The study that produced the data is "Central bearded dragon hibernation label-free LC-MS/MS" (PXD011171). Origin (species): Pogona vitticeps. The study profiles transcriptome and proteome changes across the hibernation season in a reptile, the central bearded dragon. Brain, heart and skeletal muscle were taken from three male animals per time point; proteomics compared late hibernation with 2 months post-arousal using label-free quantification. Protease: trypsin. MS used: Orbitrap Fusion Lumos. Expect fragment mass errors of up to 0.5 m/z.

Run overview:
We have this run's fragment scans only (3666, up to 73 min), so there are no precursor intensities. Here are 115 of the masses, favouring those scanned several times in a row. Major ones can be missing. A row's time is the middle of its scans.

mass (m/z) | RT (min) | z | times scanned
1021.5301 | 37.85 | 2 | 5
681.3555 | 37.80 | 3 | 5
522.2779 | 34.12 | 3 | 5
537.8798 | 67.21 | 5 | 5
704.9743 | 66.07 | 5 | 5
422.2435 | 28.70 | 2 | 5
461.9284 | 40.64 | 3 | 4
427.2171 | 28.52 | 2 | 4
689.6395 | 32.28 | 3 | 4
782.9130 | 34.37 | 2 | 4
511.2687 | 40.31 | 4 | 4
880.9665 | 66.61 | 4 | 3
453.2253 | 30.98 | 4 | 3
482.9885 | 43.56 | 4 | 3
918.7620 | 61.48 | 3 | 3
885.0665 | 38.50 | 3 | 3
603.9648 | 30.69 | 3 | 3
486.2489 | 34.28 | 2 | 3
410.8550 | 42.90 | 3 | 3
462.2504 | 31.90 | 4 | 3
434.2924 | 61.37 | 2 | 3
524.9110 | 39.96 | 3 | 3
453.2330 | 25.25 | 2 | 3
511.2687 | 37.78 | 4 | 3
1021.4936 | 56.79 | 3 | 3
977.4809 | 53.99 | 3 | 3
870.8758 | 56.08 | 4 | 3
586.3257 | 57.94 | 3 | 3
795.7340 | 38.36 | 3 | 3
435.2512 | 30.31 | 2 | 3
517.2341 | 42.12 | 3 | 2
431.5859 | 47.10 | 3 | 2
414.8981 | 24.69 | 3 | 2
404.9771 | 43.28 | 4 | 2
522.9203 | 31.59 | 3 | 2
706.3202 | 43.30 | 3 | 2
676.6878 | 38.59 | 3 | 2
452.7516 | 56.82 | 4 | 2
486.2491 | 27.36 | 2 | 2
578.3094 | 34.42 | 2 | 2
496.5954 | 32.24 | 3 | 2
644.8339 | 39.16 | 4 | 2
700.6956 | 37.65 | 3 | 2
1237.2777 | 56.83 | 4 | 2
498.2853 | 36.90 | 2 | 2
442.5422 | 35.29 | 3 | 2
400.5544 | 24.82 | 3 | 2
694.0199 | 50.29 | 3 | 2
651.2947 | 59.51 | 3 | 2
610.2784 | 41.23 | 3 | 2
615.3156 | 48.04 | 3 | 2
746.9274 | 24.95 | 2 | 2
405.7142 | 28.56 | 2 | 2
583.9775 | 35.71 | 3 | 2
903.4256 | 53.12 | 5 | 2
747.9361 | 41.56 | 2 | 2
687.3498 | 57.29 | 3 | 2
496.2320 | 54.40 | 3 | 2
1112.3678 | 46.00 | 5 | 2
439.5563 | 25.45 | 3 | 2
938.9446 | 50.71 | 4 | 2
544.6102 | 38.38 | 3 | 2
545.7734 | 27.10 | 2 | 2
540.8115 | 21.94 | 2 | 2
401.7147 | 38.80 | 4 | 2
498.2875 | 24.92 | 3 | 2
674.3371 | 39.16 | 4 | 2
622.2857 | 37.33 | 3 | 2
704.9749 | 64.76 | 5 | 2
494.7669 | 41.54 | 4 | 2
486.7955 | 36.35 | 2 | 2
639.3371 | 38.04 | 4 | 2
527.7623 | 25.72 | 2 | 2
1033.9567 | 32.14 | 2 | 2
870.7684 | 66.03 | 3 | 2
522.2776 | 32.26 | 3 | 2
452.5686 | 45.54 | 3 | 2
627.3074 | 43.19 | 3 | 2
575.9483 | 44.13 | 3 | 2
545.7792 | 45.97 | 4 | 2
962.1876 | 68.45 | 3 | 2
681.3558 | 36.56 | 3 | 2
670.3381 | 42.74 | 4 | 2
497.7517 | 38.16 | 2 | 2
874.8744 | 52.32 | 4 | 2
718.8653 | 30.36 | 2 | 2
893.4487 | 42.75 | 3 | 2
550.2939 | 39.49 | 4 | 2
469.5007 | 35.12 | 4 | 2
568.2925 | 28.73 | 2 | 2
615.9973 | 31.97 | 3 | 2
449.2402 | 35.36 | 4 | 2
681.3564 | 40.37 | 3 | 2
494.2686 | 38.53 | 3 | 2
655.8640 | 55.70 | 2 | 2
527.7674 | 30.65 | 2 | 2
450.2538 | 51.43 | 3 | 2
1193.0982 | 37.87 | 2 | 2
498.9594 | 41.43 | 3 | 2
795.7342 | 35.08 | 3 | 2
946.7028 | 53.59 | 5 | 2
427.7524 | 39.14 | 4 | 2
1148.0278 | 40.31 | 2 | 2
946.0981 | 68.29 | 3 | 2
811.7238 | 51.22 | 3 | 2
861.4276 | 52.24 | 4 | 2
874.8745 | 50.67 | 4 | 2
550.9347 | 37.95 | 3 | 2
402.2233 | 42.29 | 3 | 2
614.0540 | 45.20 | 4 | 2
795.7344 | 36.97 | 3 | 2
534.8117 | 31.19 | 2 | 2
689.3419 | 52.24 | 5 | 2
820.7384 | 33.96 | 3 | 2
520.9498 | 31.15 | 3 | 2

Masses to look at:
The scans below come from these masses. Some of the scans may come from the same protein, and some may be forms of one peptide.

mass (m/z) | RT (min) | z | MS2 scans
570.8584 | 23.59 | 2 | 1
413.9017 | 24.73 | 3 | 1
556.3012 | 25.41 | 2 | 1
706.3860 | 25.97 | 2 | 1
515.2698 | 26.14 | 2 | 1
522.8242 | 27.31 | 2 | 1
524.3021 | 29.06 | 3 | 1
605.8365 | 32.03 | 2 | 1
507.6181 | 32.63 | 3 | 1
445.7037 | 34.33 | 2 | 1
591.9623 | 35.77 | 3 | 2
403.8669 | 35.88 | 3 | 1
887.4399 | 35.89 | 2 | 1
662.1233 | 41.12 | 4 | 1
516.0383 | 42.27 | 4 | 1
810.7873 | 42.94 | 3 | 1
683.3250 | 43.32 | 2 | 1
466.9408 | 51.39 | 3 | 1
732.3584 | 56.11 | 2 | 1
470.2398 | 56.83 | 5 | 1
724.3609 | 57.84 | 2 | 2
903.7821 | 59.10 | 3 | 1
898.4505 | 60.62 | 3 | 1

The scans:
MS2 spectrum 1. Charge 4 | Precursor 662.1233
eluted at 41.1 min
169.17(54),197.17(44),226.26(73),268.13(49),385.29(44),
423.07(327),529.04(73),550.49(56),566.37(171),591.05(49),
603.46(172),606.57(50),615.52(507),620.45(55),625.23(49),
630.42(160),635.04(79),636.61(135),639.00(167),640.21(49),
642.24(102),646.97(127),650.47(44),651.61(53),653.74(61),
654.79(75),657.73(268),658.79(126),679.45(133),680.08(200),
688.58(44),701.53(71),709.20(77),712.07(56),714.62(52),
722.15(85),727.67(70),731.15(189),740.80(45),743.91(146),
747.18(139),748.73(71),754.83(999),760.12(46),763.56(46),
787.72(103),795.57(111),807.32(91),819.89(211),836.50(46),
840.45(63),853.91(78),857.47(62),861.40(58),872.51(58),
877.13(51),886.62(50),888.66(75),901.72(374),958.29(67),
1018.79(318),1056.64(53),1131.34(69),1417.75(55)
Best match: TSPVPKPSRPPTSVSAPDLKNVRSK (almost certain)
From: Microtubule-associated protein (LOC110082539, A0ABM5GME4)
Fragment annotation:
m/z 268.13: b(3)-H2O
m/z 385.29: b(4)
m/z 423.07: y(7)++
m/z 529.04: y(9)++
m/z 566.37: y(16)+++
m/z 603.46: y(5)
m/z 639.00: b(19)+++
m/z 679.45: a(7) or y(19)+++
m/z 722.15: y(20)+++
m/z 754.83: y(21)+++
m/z 760.12: b(15)++
m/z 787.72: y(22)+++
m/z 795.57: b(16)++
m/z 819.89: y(23)+++
m/z 901.72: b(18)++
m/z 958.29: b(19)++
m/z 1018.79: y(19)++
m/z 1056.64: y(9)
m/z 1131.34: y(21)++

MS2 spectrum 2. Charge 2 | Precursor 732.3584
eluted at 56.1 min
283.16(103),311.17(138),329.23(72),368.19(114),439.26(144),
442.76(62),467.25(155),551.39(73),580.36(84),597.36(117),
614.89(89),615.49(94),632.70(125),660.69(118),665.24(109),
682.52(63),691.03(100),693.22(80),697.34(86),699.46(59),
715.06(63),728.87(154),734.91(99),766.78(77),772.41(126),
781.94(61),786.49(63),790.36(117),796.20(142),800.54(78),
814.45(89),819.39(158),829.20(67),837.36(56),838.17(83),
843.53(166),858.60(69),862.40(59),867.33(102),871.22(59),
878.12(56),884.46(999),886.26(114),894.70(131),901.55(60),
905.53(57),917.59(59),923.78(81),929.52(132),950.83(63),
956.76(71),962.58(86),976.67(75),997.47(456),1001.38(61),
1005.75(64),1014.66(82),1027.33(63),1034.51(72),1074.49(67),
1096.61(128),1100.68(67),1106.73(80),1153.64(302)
Best match: M(ox)YGVLPWNASPGR (highly likely)
From: Myelin proteolipid protein isoform X1 (PLP1, A0ABM5EVG8)
Fragment annotation:
m/z 283.16: a(2)
m/z 311.17: b(2)
m/z 329.23: y(3)
m/z 368.19: b(3)
m/z 439.26: a(4)
m/z 442.76: y(8)++
m/z 467.25: b(4)
m/z 580.36: b(5)
m/z 884.46: y(8)
m/z 997.47: y(9)
m/z 1096.61: y(10)
m/z 1153.64: y(11)

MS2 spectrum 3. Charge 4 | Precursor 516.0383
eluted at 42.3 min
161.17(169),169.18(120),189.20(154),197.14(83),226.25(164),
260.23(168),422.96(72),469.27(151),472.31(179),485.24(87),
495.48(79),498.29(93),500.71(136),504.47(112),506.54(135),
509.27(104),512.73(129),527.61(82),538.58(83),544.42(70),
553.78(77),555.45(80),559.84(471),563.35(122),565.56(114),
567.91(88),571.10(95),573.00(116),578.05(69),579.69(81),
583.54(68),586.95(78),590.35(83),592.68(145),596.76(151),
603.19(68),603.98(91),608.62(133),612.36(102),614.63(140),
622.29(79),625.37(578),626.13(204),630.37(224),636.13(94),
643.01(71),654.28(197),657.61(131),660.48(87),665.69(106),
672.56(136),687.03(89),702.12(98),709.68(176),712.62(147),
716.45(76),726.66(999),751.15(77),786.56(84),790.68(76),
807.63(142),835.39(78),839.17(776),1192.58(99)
Against scan 1, this peptide measures about 584.34 Da lighter. Moved by the same mass, divided by the ion's charge: scan 1's y(9) to 472.31 (y(4) here), y(19)++ to 726.66 (y(14)++ here), y(20)+++ to 527.61 (y(15)+++ here), y(21)++ to 839.17 (y(16)++ here), y(21)+++ to 559.84 (y(16)+++ here).
Best match: TSPVPKPSRPPTSVSAPDLK (almost certain)
From: Microtubule-associated protein (LOC110082539, A0ABM5GME4)
Fragment annotation:
m/z 161.17: a(2)
m/z 189.20: b(2)
m/z 260.23: y(2)
m/z 472.31: y(4)
m/z 527.61: y(15)+++
m/z 559.84: y(16)+++
m/z 573.00: b(11)++
m/z 612.36: y(6)-H2O
m/z 625.37: y(18)+++
m/z 630.37: y(6)
m/z 654.28: y(19)+++
m/z 716.45: b(14)++
m/z 726.66: y(14)++
m/z 751.15: b(15)-H2O++
m/z 786.56: b(16)-H2O++
m/z 790.68: y(15)++
m/z 839.17: y(16)++

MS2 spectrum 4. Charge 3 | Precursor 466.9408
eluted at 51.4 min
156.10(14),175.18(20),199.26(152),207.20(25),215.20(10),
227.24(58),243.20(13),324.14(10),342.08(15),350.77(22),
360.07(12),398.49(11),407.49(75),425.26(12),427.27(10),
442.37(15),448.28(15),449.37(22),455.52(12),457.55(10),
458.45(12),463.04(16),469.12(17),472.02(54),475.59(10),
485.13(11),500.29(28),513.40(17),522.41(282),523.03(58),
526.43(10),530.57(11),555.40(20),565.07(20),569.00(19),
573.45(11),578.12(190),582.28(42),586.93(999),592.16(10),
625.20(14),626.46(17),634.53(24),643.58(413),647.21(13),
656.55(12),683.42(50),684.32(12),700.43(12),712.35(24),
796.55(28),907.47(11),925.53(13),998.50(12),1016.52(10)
Best match: LLETELGALRQR (almost certain)
From: Alpha-internexin (INA, A0A6J0TDK1)
Fragment annotation:
m/z 175.18: y(1)
m/z 199.26: a(2)
m/z 227.24: b(2)
m/z 407.49: y(7)++
m/z 472.02: y(8)++
m/z 522.41: y(9)++
m/z 578.12: y(10)-H2O++
m/z 586.93: y(10)++
m/z 634.53: y(11)-H2O++
m/z 643.58: y(5) or y(11)++
m/z 683.42: y(6)-NH3
m/z 684.32: y(6)-NH3 13C
m/z 796.55: y(7)-NH3

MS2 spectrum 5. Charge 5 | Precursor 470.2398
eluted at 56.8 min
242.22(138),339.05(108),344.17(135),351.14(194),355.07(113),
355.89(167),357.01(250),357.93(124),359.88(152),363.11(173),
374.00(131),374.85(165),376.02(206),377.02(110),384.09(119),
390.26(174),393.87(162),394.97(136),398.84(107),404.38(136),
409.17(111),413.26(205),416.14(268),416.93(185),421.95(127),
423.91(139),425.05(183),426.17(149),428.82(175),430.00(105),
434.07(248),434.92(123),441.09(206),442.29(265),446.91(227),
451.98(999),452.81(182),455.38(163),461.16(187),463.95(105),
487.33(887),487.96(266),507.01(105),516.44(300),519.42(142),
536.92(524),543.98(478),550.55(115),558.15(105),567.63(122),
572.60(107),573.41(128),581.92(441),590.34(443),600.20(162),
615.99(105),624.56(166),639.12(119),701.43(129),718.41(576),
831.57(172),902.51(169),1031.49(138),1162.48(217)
Best match: STDHPKYSDMIVAAIQAEKSR (almost certain)
From: Histone H1.0 (H1-0, A0A6J0T411)
Fragment annotation:
m/z 359.88: y(6)++
m/z 390.26: y(3)
m/z 441.09: b(4)
m/z 451.98: y(8)++
m/z 487.33: y(9)++
m/z 516.44: b(9)++
m/z 519.42: y(4)
m/z 536.92: y(10)++
m/z 543.98: b(15)+++
m/z 581.92: b(10)++
m/z 590.34: y(5)
m/z 718.41: y(6)
m/z 831.57: y(7)
m/z 902.51: y(8)
m/z 1031.49: b(9)
m/z 1162.48: b(10)

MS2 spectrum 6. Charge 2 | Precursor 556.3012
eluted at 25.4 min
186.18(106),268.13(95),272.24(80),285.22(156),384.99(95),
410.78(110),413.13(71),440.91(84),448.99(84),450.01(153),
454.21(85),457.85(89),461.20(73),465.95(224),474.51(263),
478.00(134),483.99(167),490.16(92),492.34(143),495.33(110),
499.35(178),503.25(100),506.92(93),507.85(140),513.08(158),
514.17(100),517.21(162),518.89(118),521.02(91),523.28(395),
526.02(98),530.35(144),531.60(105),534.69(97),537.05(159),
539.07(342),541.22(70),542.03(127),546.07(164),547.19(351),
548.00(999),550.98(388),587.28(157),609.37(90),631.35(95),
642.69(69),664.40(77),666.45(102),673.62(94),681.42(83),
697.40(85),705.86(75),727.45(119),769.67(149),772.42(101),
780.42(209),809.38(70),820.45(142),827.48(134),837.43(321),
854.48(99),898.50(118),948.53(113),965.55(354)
Best match: QRPINGNGKQ (almost certain)
From: Glutathione S-transferase (GSTP1, A0A6J0TKK6)
Fragment annotation:
m/z 268.13: b(2)-NH3
m/z 285.22: b(2)
m/z 492.34: y(9)++
m/z 495.33: b(4)
m/z 503.25: y(5)
m/z 547.19: parent-H2O++
m/z 609.37: b(5)
m/z 666.45: b(6)
m/z 780.42: b(7)
m/z 820.45: b(8)-NH3
m/z 827.48: y(8)
m/z 837.43: b(8)
m/z 948.53: b(9)-NH3
m/z 965.55: b(9)

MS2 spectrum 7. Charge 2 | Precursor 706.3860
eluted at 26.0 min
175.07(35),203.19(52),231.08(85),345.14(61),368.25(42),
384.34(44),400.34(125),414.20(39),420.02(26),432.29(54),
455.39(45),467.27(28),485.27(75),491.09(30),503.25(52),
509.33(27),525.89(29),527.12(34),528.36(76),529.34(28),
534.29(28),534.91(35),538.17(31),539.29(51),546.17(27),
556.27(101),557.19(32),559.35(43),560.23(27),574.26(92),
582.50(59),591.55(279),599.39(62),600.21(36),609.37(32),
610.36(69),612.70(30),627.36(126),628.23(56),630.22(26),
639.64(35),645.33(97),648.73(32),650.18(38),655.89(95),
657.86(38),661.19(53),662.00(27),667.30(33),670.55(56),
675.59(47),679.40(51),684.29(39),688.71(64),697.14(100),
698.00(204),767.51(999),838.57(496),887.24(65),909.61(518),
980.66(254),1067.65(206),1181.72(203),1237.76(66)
Best match: TENSAAAPAAKPKR (almost certain)
From: Histone H1.0 (H1-0, A0A6J0T411)
Fragment annotation:
m/z 175.07: y(1)
m/z 203.19: a(2)
m/z 231.08: b(2)
m/z 345.14: b(3)
m/z 384.34: y(7)++
m/z 400.34: y(3)
m/z 414.20: b(4)-H2O
m/z 432.29: b(4)
m/z 455.39: y(9)++
m/z 485.27: b(5)-H2O
m/z 503.25: b(5)
m/z 528.36: y(4)
m/z 529.34: y(4) 13C
m/z 556.27: b(6)-H2O
m/z 574.26: b(6)
m/z 591.55: y(12)++
m/z 599.39: y(5)
m/z 627.36: b(7)-H2O
m/z 645.33: b(7)
m/z 655.89: y(13)++
m/z 670.55: y(6)
m/z 697.14: parent-H2O++
m/z 767.51: y(7)
m/z 838.57: y(8)
m/z 909.61: y(9)
m/z 980.66: y(10)
m/z 1067.65: y(11)
m/z 1181.72: y(12)
m/z 1237.76: b(13)

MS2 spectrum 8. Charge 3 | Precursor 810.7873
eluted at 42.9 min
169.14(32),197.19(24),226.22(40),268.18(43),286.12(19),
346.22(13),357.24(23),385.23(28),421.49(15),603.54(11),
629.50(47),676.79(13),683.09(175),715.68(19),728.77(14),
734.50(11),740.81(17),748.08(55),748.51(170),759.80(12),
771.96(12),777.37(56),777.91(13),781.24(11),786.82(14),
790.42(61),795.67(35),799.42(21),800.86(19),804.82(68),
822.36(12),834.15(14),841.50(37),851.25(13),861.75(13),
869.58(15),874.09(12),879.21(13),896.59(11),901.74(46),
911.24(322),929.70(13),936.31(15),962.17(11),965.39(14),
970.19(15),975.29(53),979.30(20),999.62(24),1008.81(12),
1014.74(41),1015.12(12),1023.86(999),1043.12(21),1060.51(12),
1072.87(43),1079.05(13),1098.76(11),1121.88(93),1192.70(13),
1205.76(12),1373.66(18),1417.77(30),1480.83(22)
Relative to scan 1, the neutral mass is about 215.12 Da lighter. Recurring here: that scan's b(4), b(16)++ and b(18)++. Moved by the same mass, divided by the ion's charge: scan 1's y(9) to 841.50 (y(7) here), y(19)++ to 911.24 (y(17)++ here), y(21)++ to 1023.86 (y(19)++ here), y(21)+++ to 683.09 (y(19)+++ here), y(23)+++ to 748.51 (y(21)+++ here).
Best match: TSPVPKPSRPPTSVSAPDLKNVR (almost certain)
From: Microtubule-associated protein (LOC110082539, A0ABM5GME4)
Fragment annotation:
m/z 268.18: b(3)-H2O
m/z 357.24: a(4)
m/z 385.23: b(4)
m/z 629.50: y(5)
m/z 683.09: y(19)+++
m/z 748.51: y(21)+++
m/z 795.67: b(16)++
m/z 804.82: parent-H2O+++
m/z 841.50: y(7)
m/z 901.74: b(18)++
m/z 911.24: y(17)++
m/z 975.29: y(18)++
m/z 999.62: y(9)
m/z 1014.74: y(19)-H2O++
m/z 1023.86: y(19)++
m/z 1121.88: y(21)++
m/z 1480.83: y(14)

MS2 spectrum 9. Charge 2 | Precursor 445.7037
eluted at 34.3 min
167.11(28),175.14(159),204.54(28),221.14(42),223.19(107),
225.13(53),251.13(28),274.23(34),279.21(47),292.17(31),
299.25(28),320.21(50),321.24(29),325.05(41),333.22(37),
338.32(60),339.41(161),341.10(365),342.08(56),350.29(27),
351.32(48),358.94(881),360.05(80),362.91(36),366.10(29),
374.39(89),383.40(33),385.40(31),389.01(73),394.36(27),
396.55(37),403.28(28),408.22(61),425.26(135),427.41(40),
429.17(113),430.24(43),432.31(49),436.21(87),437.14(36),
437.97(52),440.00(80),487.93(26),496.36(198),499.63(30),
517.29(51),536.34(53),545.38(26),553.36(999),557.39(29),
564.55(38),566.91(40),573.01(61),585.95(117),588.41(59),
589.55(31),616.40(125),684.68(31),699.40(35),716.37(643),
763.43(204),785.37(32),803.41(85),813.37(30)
Best match: SSYGASYR (almost certain)
From: Alpha-internexin (INA, A0A6J0TDK1)
Fragment annotation:
m/z 175.14: b(2) or y(1)
m/z 358.94: y(6)++
m/z 408.22: y(3)-NH3
m/z 425.26: y(3)
m/z 496.36: y(4)
m/z 553.36: y(5)
m/z 716.37: y(6)
m/z 803.41: y(7)

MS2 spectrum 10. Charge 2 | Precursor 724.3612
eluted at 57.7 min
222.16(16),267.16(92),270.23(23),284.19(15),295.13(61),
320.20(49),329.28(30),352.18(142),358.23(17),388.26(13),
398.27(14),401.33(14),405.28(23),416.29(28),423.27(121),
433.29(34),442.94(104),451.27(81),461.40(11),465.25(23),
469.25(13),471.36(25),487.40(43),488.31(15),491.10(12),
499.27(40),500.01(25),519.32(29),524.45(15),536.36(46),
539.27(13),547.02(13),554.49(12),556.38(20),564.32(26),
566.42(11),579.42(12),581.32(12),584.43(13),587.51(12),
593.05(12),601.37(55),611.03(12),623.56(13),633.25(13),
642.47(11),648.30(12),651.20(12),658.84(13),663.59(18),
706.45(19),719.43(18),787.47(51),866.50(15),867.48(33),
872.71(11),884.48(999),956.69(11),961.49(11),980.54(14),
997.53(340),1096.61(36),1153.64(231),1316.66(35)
Against scan 2, this peptide measures about 15.99 Da lighter. Shared peaks include that scan's y(3), y(8), y(8)++, y(9), y(10) and y(11). Shifted by that mass: scan 2's b(2) to 295.13, b(3) to 352.18, b(4) to 451.27, b(5) to 564.32.
Best match: MYGVLPWNASPGR (almost certain)
From: Myelin proteolipid protein isoform X1 (PLP1, A0ABM5EVG8)
Fragment annotation:
m/z 267.16: a(2)
m/z 295.13: b(2)
m/z 329.28: y(3)
m/z 352.18: b(3)
m/z 416.29: y(4)
m/z 423.27: a(4)
m/z 433.29: b(4)-H2O
m/z 442.94: y(8)++
m/z 451.27: b(4)
m/z 487.40: y(5)
m/z 488.31: y(5) 13C
m/z 499.27: y(9)++
m/z 536.36: a(5)
m/z 564.32: b(5)
m/z 601.37: y(6)
m/z 787.47: y(7)
m/z 867.48: y(8)-NH3
m/z 884.48: y(8)
m/z 997.53: y(9)
m/z 1096.61: y(10)
m/z 1153.64: y(11)
m/z 1316.66: y(12)

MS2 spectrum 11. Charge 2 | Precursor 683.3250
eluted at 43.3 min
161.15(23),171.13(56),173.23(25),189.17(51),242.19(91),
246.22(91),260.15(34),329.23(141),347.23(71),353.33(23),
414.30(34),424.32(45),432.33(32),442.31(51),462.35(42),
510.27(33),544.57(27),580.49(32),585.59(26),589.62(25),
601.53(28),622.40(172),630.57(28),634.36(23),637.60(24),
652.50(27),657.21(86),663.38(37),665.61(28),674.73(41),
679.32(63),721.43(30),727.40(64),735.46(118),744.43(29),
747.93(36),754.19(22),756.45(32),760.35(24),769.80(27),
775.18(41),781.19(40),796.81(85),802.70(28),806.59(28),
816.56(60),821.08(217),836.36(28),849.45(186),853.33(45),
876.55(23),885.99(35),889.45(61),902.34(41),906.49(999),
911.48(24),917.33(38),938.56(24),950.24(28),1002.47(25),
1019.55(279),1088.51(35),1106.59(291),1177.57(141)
Best match: TSASIGNLC(cam)TDAR (almost certain)
From: Myelin proteolipid protein isoform X1 (PLP1, A0ABM5EVG8)
Fragment annotation:
m/z 161.15: a(2)
m/z 171.13: b(2)-H2O
m/z 189.17: b(2)
m/z 242.19: b(3)-H2O
m/z 246.22: y(2)
m/z 260.15: b(3)
m/z 329.23: b(4)-H2O
m/z 347.23: b(4)
m/z 432.33: a(5)
m/z 442.31: b(5)-H2O
m/z 462.35: y(4)
m/z 622.40: y(5)
m/z 727.40: b(8)-NH3
m/z 735.46: y(6)
m/z 744.43: b(8)
m/z 849.45: y(7)
m/z 889.45: y(8)-NH3
m/z 906.49: y(8)
m/z 1002.47: y(9)-NH3
m/z 1019.55: y(9)
m/z 1088.51: y(10)-H2O
m/z 1106.59: y(10)
m/z 1177.57: y(11)

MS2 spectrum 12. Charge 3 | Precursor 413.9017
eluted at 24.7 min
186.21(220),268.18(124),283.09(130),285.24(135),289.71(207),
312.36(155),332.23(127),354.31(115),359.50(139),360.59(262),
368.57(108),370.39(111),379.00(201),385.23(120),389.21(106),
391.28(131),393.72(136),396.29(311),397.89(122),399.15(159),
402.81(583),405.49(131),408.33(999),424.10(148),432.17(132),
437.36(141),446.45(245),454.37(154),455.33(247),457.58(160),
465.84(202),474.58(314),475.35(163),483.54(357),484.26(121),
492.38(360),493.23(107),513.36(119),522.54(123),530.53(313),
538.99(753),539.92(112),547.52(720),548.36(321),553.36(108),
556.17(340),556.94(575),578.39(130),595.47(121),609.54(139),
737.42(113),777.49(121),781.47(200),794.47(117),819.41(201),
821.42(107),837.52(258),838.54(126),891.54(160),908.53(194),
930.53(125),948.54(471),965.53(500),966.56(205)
Relative to scan 6, this peptide measures about 128.10 Da heavier. Shared peaks include that scan's y(9)++. Moved by the same mass: scan 6's b(5) to 737.42 (b(6) here), b(6) to 794.47 (b(7) here), b(7) to 908.53 (b(8) here), b(8) to 965.53 (b(9) here).
Best match: KQRPINGNGKQ (almost certain)
From: Glutathione S-transferase (GSTP1, A0A6J0TKK6)
Fragment annotation:
m/z 312.36: b(5)++
m/z 332.23: y(3)
m/z 385.23: a(3)
m/z 397.89: b(7)++
m/z 483.54: b(9)++
m/z 492.38: y(9)++
m/z 547.52: b(10)++
m/z 556.17: y(10)++
m/z 737.42: b(6)
m/z 794.47: b(7)
m/z 908.53: b(8)
m/z 965.53: b(9)
m/z 966.56: b(9) 13C

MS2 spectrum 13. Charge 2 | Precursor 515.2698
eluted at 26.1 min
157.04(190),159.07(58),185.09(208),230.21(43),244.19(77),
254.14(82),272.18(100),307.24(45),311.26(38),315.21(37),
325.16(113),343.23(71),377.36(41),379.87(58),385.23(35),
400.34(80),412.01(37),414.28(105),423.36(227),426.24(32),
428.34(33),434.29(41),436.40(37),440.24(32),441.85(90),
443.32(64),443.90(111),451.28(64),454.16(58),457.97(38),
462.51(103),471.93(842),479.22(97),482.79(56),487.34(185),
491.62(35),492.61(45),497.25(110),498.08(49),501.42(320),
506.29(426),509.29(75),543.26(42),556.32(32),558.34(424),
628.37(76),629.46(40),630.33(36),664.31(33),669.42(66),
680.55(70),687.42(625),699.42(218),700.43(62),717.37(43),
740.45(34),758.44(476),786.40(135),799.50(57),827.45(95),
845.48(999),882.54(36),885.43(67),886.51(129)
Best match: SPSAEASRPK (almost certain)
From: Microtubule-associated protein (LOC110082539, A0ABM5GME4)
Fragment annotation:
m/z 157.04: a(2)
m/z 185.09: b(2)
m/z 254.14: b(3)-H2O
m/z 272.18: b(3)
m/z 315.21: a(4)
m/z 325.16: b(4)-H2O
m/z 343.23: b(4)
m/z 400.34: y(3)
m/z 414.28: y(8)-H2O++
m/z 423.36: y(8)++
m/z 454.16: b(5)-H2O
m/z 471.93: y(9)++
m/z 487.34: y(4)
m/z 506.29: parent-H2O++
m/z 543.26: b(6)
m/z 558.34: y(5)
m/z 630.33: b(7)
m/z 669.42: y(6)-H2O
m/z 687.42: y(6)
m/z 740.45: y(7)-H2O
m/z 758.44: y(7)
m/z 786.40: b(8)
m/z 827.45: y(8)-H2O
m/z 845.48: y(8)

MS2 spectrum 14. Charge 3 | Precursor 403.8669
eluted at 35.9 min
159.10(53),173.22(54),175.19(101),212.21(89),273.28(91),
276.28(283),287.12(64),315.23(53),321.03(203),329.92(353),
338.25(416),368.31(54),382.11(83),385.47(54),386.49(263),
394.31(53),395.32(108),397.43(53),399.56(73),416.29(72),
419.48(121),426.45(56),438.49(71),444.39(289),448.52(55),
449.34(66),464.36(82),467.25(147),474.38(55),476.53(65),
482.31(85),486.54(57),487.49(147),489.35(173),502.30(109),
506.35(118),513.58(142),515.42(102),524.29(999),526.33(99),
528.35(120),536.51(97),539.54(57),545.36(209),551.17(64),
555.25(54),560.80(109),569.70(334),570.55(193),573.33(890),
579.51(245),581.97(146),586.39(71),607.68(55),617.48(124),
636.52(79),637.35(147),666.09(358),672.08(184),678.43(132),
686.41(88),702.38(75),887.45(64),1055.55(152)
Best match: ASREEIGEYR (almost certain)
From: Alpha-internexin (INA, A0A6J0TDK1)
Fragment annotation:
m/z 159.10: b(2)
m/z 175.19: y(1)
m/z 315.23: b(3)
m/z 338.25: y(2)
m/z 416.29: a(4)
m/z 444.39: b(4)
m/z 448.52: y(7)++
m/z 449.34: y(3)-H2O
m/z 467.25: y(3)
m/z 506.35: y(4)-H2O
m/z 524.29: y(4)
m/z 526.33: y(8)++
m/z 555.25: b(5)-H2O
m/z 560.80: y(9)-H2O++
m/z 569.70: y(9)++
m/z 573.33: b(5)
m/z 637.35: y(5)
m/z 686.41: b(6)

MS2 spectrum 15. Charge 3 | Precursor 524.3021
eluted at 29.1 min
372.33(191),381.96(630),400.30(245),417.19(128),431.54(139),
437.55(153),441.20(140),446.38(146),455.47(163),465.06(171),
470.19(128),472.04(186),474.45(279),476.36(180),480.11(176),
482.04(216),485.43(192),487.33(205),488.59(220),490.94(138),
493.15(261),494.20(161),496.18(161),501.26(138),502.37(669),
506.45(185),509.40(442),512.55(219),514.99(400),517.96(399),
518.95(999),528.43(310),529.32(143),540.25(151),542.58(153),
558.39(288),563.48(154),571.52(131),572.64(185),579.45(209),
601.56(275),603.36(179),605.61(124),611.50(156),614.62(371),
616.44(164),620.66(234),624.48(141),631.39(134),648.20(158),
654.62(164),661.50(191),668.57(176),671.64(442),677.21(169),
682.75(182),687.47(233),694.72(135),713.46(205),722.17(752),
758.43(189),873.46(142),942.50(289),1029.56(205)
Compared with scan 13, the neutral mass is about 541.36 Da heavier. Recurring here: scan 13's y(3), y(4), y(5), y(6), y(7) and y(9)++.
Best match: KTLAKSPSAEASRPK (almost certain)
From: Microtubule-associated protein (LOC110082539, A0ABM5GME4)
Fragment annotation:
m/z 400.30: y(3)
m/z 472.04: y(9)++
m/z 487.33: y(4)
m/z 558.39: y(5)
m/z 579.45: y(11)++
m/z 614.62: y(12)++
m/z 671.64: y(13)++
m/z 687.47: y(6)
m/z 722.17: y(14)++
m/z 758.43: y(7)
m/z 942.50: y(9)
m/z 1029.56: y(10)

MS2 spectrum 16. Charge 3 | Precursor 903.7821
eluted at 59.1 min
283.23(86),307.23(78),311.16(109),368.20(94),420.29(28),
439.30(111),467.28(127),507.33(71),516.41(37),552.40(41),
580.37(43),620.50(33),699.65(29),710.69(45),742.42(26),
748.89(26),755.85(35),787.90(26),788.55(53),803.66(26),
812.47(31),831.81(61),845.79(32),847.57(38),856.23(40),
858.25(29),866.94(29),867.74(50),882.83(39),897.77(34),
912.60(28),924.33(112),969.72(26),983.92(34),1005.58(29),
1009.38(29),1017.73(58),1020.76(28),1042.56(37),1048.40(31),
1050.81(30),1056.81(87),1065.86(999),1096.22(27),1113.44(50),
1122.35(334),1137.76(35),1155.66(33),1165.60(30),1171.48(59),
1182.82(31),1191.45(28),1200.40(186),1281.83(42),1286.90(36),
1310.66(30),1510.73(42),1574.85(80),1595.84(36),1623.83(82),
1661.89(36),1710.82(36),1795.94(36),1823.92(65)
Compared with scan 2, this peptide measures about 1245.62 Da heavier. Recurring here: that scan's b(2), b(3), b(4) and b(5). Shifted by that mass, divided by the ion's charge: scan 2's y(3) to 1574.85 (y(14) here), y(8)++ to 1065.86 (y(19)++ here).
Best match: M(ox)YGVLPWNASPGRVC(cam)GQSLLSIC(cam)K (almost certain)
From: Myelin proteolipid protein isoform X1 (PLP1, A0ABM5EVG8)
Fragment annotation:
m/z 283.23: a(2)
m/z 307.23: y(2)
m/z 311.16: b(2)
m/z 368.20: b(3)
m/z 420.29: y(3)
m/z 439.30: a(4)
m/z 467.28: b(4)
m/z 507.33: y(4)
m/z 552.40: a(5)
m/z 580.37: b(5)
m/z 620.50: y(5)
m/z 787.90: y(14)++
m/z 866.94: y(16)++
m/z 924.33: y(17)++
m/z 1005.58: y(9)
m/z 1056.81: y(19)-H2O++
m/z 1065.86: y(19)++
m/z 1122.35: y(20)++
m/z 1165.60: y(10)
m/z 1200.40: y(22)++
m/z 1281.83: y(23)++
m/z 1574.85: y(14)
m/z 1661.89: y(15)

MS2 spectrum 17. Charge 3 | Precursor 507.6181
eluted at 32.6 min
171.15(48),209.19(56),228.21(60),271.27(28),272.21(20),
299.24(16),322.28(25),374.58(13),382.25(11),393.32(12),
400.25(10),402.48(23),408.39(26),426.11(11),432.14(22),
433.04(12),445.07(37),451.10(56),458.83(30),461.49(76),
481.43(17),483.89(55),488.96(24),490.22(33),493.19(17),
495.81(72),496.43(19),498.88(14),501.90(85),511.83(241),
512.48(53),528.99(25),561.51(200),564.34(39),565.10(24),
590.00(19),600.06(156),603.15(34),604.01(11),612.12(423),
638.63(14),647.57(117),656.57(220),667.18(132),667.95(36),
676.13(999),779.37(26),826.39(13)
Best match: GLGATVTGGHKGRGPR (almost certain)
From: Myelin proteolipid protein isoform X1 (PLP1, A0ABM5EVG8)
Fragment annotation:
m/z 171.15: b(2)
m/z 228.21: b(3)
m/z 461.49: y(9)++
m/z 490.22: b(11)++
m/z 501.90: parent-H2O+++
m/z 511.83: y(10)++
m/z 561.51: y(11)++
m/z 600.06: b(7)
m/z 612.12: y(12)++
m/z 647.57: y(13)++
m/z 667.18: y(14)-H2O++
m/z 676.13: y(14)++

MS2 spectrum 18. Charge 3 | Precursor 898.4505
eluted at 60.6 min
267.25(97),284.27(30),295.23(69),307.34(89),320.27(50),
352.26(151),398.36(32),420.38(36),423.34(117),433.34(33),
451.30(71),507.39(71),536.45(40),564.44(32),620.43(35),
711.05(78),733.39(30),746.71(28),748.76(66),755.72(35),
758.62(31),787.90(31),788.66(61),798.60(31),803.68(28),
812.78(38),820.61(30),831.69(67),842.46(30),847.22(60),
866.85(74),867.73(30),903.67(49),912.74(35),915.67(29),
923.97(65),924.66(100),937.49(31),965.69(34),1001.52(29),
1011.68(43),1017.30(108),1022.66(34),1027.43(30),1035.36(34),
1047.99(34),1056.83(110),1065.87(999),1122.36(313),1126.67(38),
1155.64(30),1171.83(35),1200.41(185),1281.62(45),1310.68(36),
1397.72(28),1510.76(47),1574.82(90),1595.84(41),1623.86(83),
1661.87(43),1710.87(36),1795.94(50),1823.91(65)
Relative to scan 16, this peptide measures about 15.99 Da lighter. Recurring here: that scan's y(3), y(4), y(5), y(14), y(15), y(19)++, y(20)++ and y(22)++. Moved by the same mass: scan 16's b(2) to 295.23, b(3) to 352.26, b(4) to 451.30, b(5) to 564.44.
Best match: MYGVLPWNASPGRVC(cam)GQSLLSIC(cam)K (almost certain)
From: Myelin proteolipid protein isoform X1 (PLP1, A0ABM5EVG8)
Fragment annotation:
m/z 267.25: a(2)
m/z 295.23: b(2)
m/z 307.34: y(2)
m/z 352.26: b(3)
m/z 420.38: y(3)
m/z 423.34: a(4)
m/z 433.34: b(4)-H2O
m/z 451.30: b(4)
m/z 507.39: y(4)
m/z 564.44: b(5)
m/z 620.43: y(5)
m/z 733.39: y(6)
m/z 820.61: y(7)
m/z 831.69: y(15)++
m/z 937.49: b(17)++
m/z 1017.30: y(18)++
m/z 1056.83: y(19)-H2O++
m/z 1065.87: y(19)++
m/z 1122.36: y(20)++
m/z 1171.83: y(21)++
m/z 1200.41: y(22)++
m/z 1574.82: y(14)
m/z 1661.87: y(15)

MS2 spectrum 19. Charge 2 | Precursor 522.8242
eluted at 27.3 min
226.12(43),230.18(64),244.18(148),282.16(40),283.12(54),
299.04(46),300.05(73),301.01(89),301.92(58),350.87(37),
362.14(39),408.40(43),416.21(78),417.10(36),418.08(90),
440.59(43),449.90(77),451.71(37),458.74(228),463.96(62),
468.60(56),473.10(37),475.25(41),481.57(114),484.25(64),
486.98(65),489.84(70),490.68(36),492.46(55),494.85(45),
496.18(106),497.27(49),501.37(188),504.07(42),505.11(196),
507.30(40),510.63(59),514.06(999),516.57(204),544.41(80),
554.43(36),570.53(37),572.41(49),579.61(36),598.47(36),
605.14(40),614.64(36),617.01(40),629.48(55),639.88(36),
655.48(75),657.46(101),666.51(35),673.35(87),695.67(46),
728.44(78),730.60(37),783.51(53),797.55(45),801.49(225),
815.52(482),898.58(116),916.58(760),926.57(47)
Best match: KTSALKTAPK (almost certain)
From: Microtubule-associated protein (LOC110082539, A0ABM5GME4)
Fragment annotation:
m/z 230.18: b(2)
m/z 244.18: y(2)
m/z 416.21: y(4)
m/z 458.74: y(9)++
m/z 484.25: b(5)-NH3
m/z 501.37: b(5)
m/z 514.06: parent-H2O++
m/z 544.41: y(5)
m/z 629.48: b(6)
m/z 657.46: y(6)
m/z 728.44: y(7)
m/z 730.60: b(7)
m/z 783.51: b(8)-H2O
m/z 797.55: y(8)-H2O
m/z 801.49: b(8)
m/z 815.52: y(8)
m/z 898.58: b(9)
m/z 916.58: y(9)

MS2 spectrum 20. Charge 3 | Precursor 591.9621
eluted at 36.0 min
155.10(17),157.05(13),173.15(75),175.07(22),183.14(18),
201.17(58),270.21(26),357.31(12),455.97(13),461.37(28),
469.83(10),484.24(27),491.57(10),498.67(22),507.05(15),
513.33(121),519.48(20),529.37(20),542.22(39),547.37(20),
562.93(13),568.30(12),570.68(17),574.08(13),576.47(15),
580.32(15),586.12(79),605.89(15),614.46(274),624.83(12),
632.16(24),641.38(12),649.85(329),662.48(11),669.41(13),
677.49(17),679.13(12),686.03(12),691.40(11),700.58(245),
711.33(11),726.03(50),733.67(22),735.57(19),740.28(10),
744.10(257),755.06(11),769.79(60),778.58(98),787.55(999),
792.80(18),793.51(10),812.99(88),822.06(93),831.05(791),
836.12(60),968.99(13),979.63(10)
Best match: LSSSTAGSSYRSQSLSR (almost certain)
From: Alpha-internexin (INA, A0A6J0TDK1)
Fragment annotation:
m/z 173.15: a(2)
m/z 175.07: y(1)
m/z 201.17: b(2)
m/z 270.21: b(3)-H2O
m/z 498.67: y(8)++
m/z 529.37: b(6)-H2O
m/z 542.22: y(9)++
m/z 547.37: b(6)
m/z 614.46: y(11)++
m/z 649.85: y(12)++
m/z 700.58: y(13)++ or b(14)++
m/z 744.10: y(14)++
m/z 778.58: b(9) or y(15)-H2O++
m/z 787.55: y(15)++
m/z 822.06: y(16)-H2O++
m/z 831.05: y(16)++

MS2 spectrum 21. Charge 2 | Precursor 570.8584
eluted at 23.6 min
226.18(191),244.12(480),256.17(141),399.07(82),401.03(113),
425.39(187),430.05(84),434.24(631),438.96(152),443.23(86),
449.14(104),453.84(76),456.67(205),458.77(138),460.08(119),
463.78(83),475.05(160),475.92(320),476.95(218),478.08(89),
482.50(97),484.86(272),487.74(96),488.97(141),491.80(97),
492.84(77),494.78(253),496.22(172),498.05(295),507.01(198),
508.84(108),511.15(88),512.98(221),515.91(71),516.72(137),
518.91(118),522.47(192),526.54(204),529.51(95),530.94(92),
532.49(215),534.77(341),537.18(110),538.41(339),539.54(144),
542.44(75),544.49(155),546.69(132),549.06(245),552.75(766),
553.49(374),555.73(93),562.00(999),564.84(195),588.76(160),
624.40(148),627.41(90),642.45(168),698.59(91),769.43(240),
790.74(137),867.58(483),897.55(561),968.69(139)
Best match: ATTPKKAAKPK (almost certain)
From: Histone H1.0 (H1-0, A0A6J0T411)
Fragment annotation:
m/z 226.18: y(2)-H2O
m/z 244.12: y(2)
m/z 256.17: b(3)-H2O
m/z 434.24: y(8)++
m/z 443.23: y(4)
m/z 484.86: y(9)++
m/z 562.00: parent-H2O++
m/z 627.41: b(6)
m/z 642.45: y(6)
m/z 698.59: b(7)
m/z 769.43: b(8)
m/z 867.58: y(8)
m/z 897.55: b(9)
m/z 968.69: y(9)

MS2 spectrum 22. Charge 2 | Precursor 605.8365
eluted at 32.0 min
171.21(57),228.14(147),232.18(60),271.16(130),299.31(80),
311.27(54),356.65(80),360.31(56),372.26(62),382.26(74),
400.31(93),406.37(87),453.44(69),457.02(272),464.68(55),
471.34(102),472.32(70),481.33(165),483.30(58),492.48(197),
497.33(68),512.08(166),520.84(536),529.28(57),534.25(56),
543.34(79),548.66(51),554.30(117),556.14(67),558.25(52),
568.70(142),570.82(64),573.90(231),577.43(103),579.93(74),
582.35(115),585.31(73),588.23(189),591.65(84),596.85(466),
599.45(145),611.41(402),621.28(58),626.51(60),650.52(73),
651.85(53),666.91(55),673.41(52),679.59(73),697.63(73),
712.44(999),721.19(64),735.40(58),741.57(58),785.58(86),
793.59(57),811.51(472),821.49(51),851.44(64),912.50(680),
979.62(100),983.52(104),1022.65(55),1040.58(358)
Compared with scan 17, the neutral mass is about 310.17 Da lighter. The peaks in common include scan 17's b(2) and b(3). Moved by the same mass, divided by the ion's charge: scan 17's y(10)++ to 356.65 (y(7)++ here), y(11)++ to 406.37 (y(8)++ here), y(12)++ to 457.02 (y(9)++ here), y(13)++ to 492.48 (y(10)++ here), y(14)++ to 520.84 (y(11)++ here).
Best match: GLGATVTGGHKGR (almost certain)
From: Myelin proteolipid protein isoform X1 (PLP1, A0ABM5EVG8)
Fragment annotation:
m/z 171.21: b(2)
m/z 228.14: b(3)
m/z 232.18: y(2)
m/z 271.16: a(4)
m/z 299.31: b(4)
m/z 356.65: y(7)++
m/z 360.31: y(3)
m/z 372.26: a(5)
m/z 382.26: b(5)-H2O
m/z 400.31: b(5)
m/z 406.37: y(8)++
m/z 457.02: y(9)++
m/z 471.34: a(6)
m/z 481.33: b(6)-H2O
m/z 492.48: y(10)++
m/z 497.33: y(4)
m/z 520.84: y(11)++
m/z 554.30: y(5)
m/z 577.43: y(12)++
m/z 582.35: b(7)-H2O
m/z 596.85: parent-H2O++
m/z 611.41: y(6)
m/z 712.44: y(7)
m/z 811.51: y(8)
m/z 851.44: b(10)
m/z 912.50: y(9)
m/z 979.62: b(11)
m/z 983.52: y(10)
m/z 1022.65: y(11)-H2O
m/z 1040.58: y(11)

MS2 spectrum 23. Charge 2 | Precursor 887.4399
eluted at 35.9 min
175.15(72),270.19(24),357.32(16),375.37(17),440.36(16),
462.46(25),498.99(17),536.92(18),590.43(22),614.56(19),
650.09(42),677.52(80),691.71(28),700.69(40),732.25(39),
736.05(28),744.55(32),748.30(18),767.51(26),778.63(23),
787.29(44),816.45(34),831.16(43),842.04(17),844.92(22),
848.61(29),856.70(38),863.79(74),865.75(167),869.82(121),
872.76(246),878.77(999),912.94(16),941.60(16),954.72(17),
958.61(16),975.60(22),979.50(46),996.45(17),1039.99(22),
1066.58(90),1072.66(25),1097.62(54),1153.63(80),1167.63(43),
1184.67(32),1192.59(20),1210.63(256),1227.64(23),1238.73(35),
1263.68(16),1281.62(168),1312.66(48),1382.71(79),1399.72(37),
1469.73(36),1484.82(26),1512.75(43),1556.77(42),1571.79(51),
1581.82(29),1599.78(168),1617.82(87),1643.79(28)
The same neutral mass as scan 20, at another charge and at about the same time. The peaks in common include scan 20's y(1), y(12)++ and y(16)++.
Best match: LSSSTAGSSYRSQSLSR (almost certain)
From: Alpha-internexin (INA, A0A6J0TDK1)
Fragment annotation:
m/z 175.15: y(1)
m/z 270.19: b(3)-H2O
m/z 590.43: y(5)
m/z 650.09: y(12)++
m/z 677.52: y(6)
m/z 816.45: y(7)-NH3
m/z 831.16: y(16)++
m/z 878.77: parent-H2O++
m/z 979.50: y(8)-NH3
m/z 1066.58: y(9)-NH3
m/z 1097.62: b(11)
m/z 1153.63: y(10)-NH3
m/z 1167.63: b(12)-NH3
m/z 1184.67: b(12)
m/z 1210.63: y(11)-NH3
m/z 1227.64: y(11)
m/z 1281.62: y(12)-NH3
m/z 1312.66: b(13)
m/z 1469.73: y(14)-NH3
m/z 1484.82: a(15)
m/z 1512.75: b(15)
m/z 1556.77: y(15)-NH3
m/z 1571.79: a(16)
m/z 1581.82: b(16)-H2O
m/z 1599.78: b(16)
m/z 1643.79: y(16)-NH3

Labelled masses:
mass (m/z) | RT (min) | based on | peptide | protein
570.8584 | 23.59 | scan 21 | ATTPKKAAKPK | H1-0
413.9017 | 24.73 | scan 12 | KQRPINGNGKQ | GSTP1
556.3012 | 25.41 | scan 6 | QRPINGNGKQ | GSTP1
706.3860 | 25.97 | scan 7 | TENSAAAPAAKPKR | H1-0
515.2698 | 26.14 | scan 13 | SPSAEASRPK | Microtubule-associated protein (A0ABM5GME4)
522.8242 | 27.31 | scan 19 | KTSALKTAPK | Microtubule-associated protein (A0ABM5GME4)
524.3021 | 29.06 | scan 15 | KTLAKSPSAEASRPK | Microtubule-associated protein (A0ABM5GME4)
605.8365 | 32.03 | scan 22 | GLGATVTGGHKGR | PLP1
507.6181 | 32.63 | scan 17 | GLGATVTGGHKGRGPR | PLP1
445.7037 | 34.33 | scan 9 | SSYGASYR | INA
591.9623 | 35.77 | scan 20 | LSSSTAGSSYRSQSLSR | INA
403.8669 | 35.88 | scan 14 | ASREEIGEYR | INA
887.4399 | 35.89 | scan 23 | LSSSTAGSSYRSQSLSR | INA
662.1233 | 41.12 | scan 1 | TSPVPKPSRPPTSVSAPDLKNVRSK | Microtubule-associated protein (A0ABM5GME4)
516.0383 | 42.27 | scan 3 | TSPVPKPSRPPTSVSAPDLK | Microtubule-associated protein (A0ABM5GME4)
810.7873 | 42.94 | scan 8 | TSPVPKPSRPPTSVSAPDLKNVR | Microtubule-associated protein (A0ABM5GME4)
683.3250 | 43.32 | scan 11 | TSASIGNLC(cam)TDAR | PLP1
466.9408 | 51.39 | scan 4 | LLETELGALRQR | INA
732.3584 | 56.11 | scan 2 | M(ox)YGVLPWNASPGR | PLP1
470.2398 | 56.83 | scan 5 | STDHPKYSDMIVAAIQAEKSR | H1-0
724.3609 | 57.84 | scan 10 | MYGVLPWNASPGR | PLP1
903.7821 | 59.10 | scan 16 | M(ox)YGVLPWNASPGRVC(cam)GQSLLSIC(cam)K | PLP1
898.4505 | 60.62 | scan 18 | MYGVLPWNASPGRVC(cam)GQSLLSIC(cam)K | PLP1

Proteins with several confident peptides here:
- Scans 1, 3, 8, 13, 15 and 19: 6 peptides of Microtubule-associated protein (LOC110082539, A0ABM5GME4). These scans cover residues 2208-2222 and 2267-2301 of its 2535 residues.
- Scans 2, 10, 11, 16, 17, 18 and 22: 5 peptides of Myelin proteolipid protein isoform X1 (PLP1, A0ABM5EVG8). These scans cover residues 148-163 and 229-265 of its 313 residues.
- Scans 4, 9, 14, 20 and 23: 4 peptides of Alpha-internexin (INA, A0A6J0TDK1). These scans cover residues 28-52, 105-116 and 289-298 of its 478 residues.
- Scans 5, 7 and 21: 3 peptides of Histone H1.0 (H1-0, A0A6J0T411). These scans cover residues 2-15, 22-42 and 116-126 of its 192 residues.
- Scans 6 and 12: 2 peptides of Glutathione S-transferase (GSTP1, A0A6J0TKK6). These scans cover residues 201-211 of its 211 residues.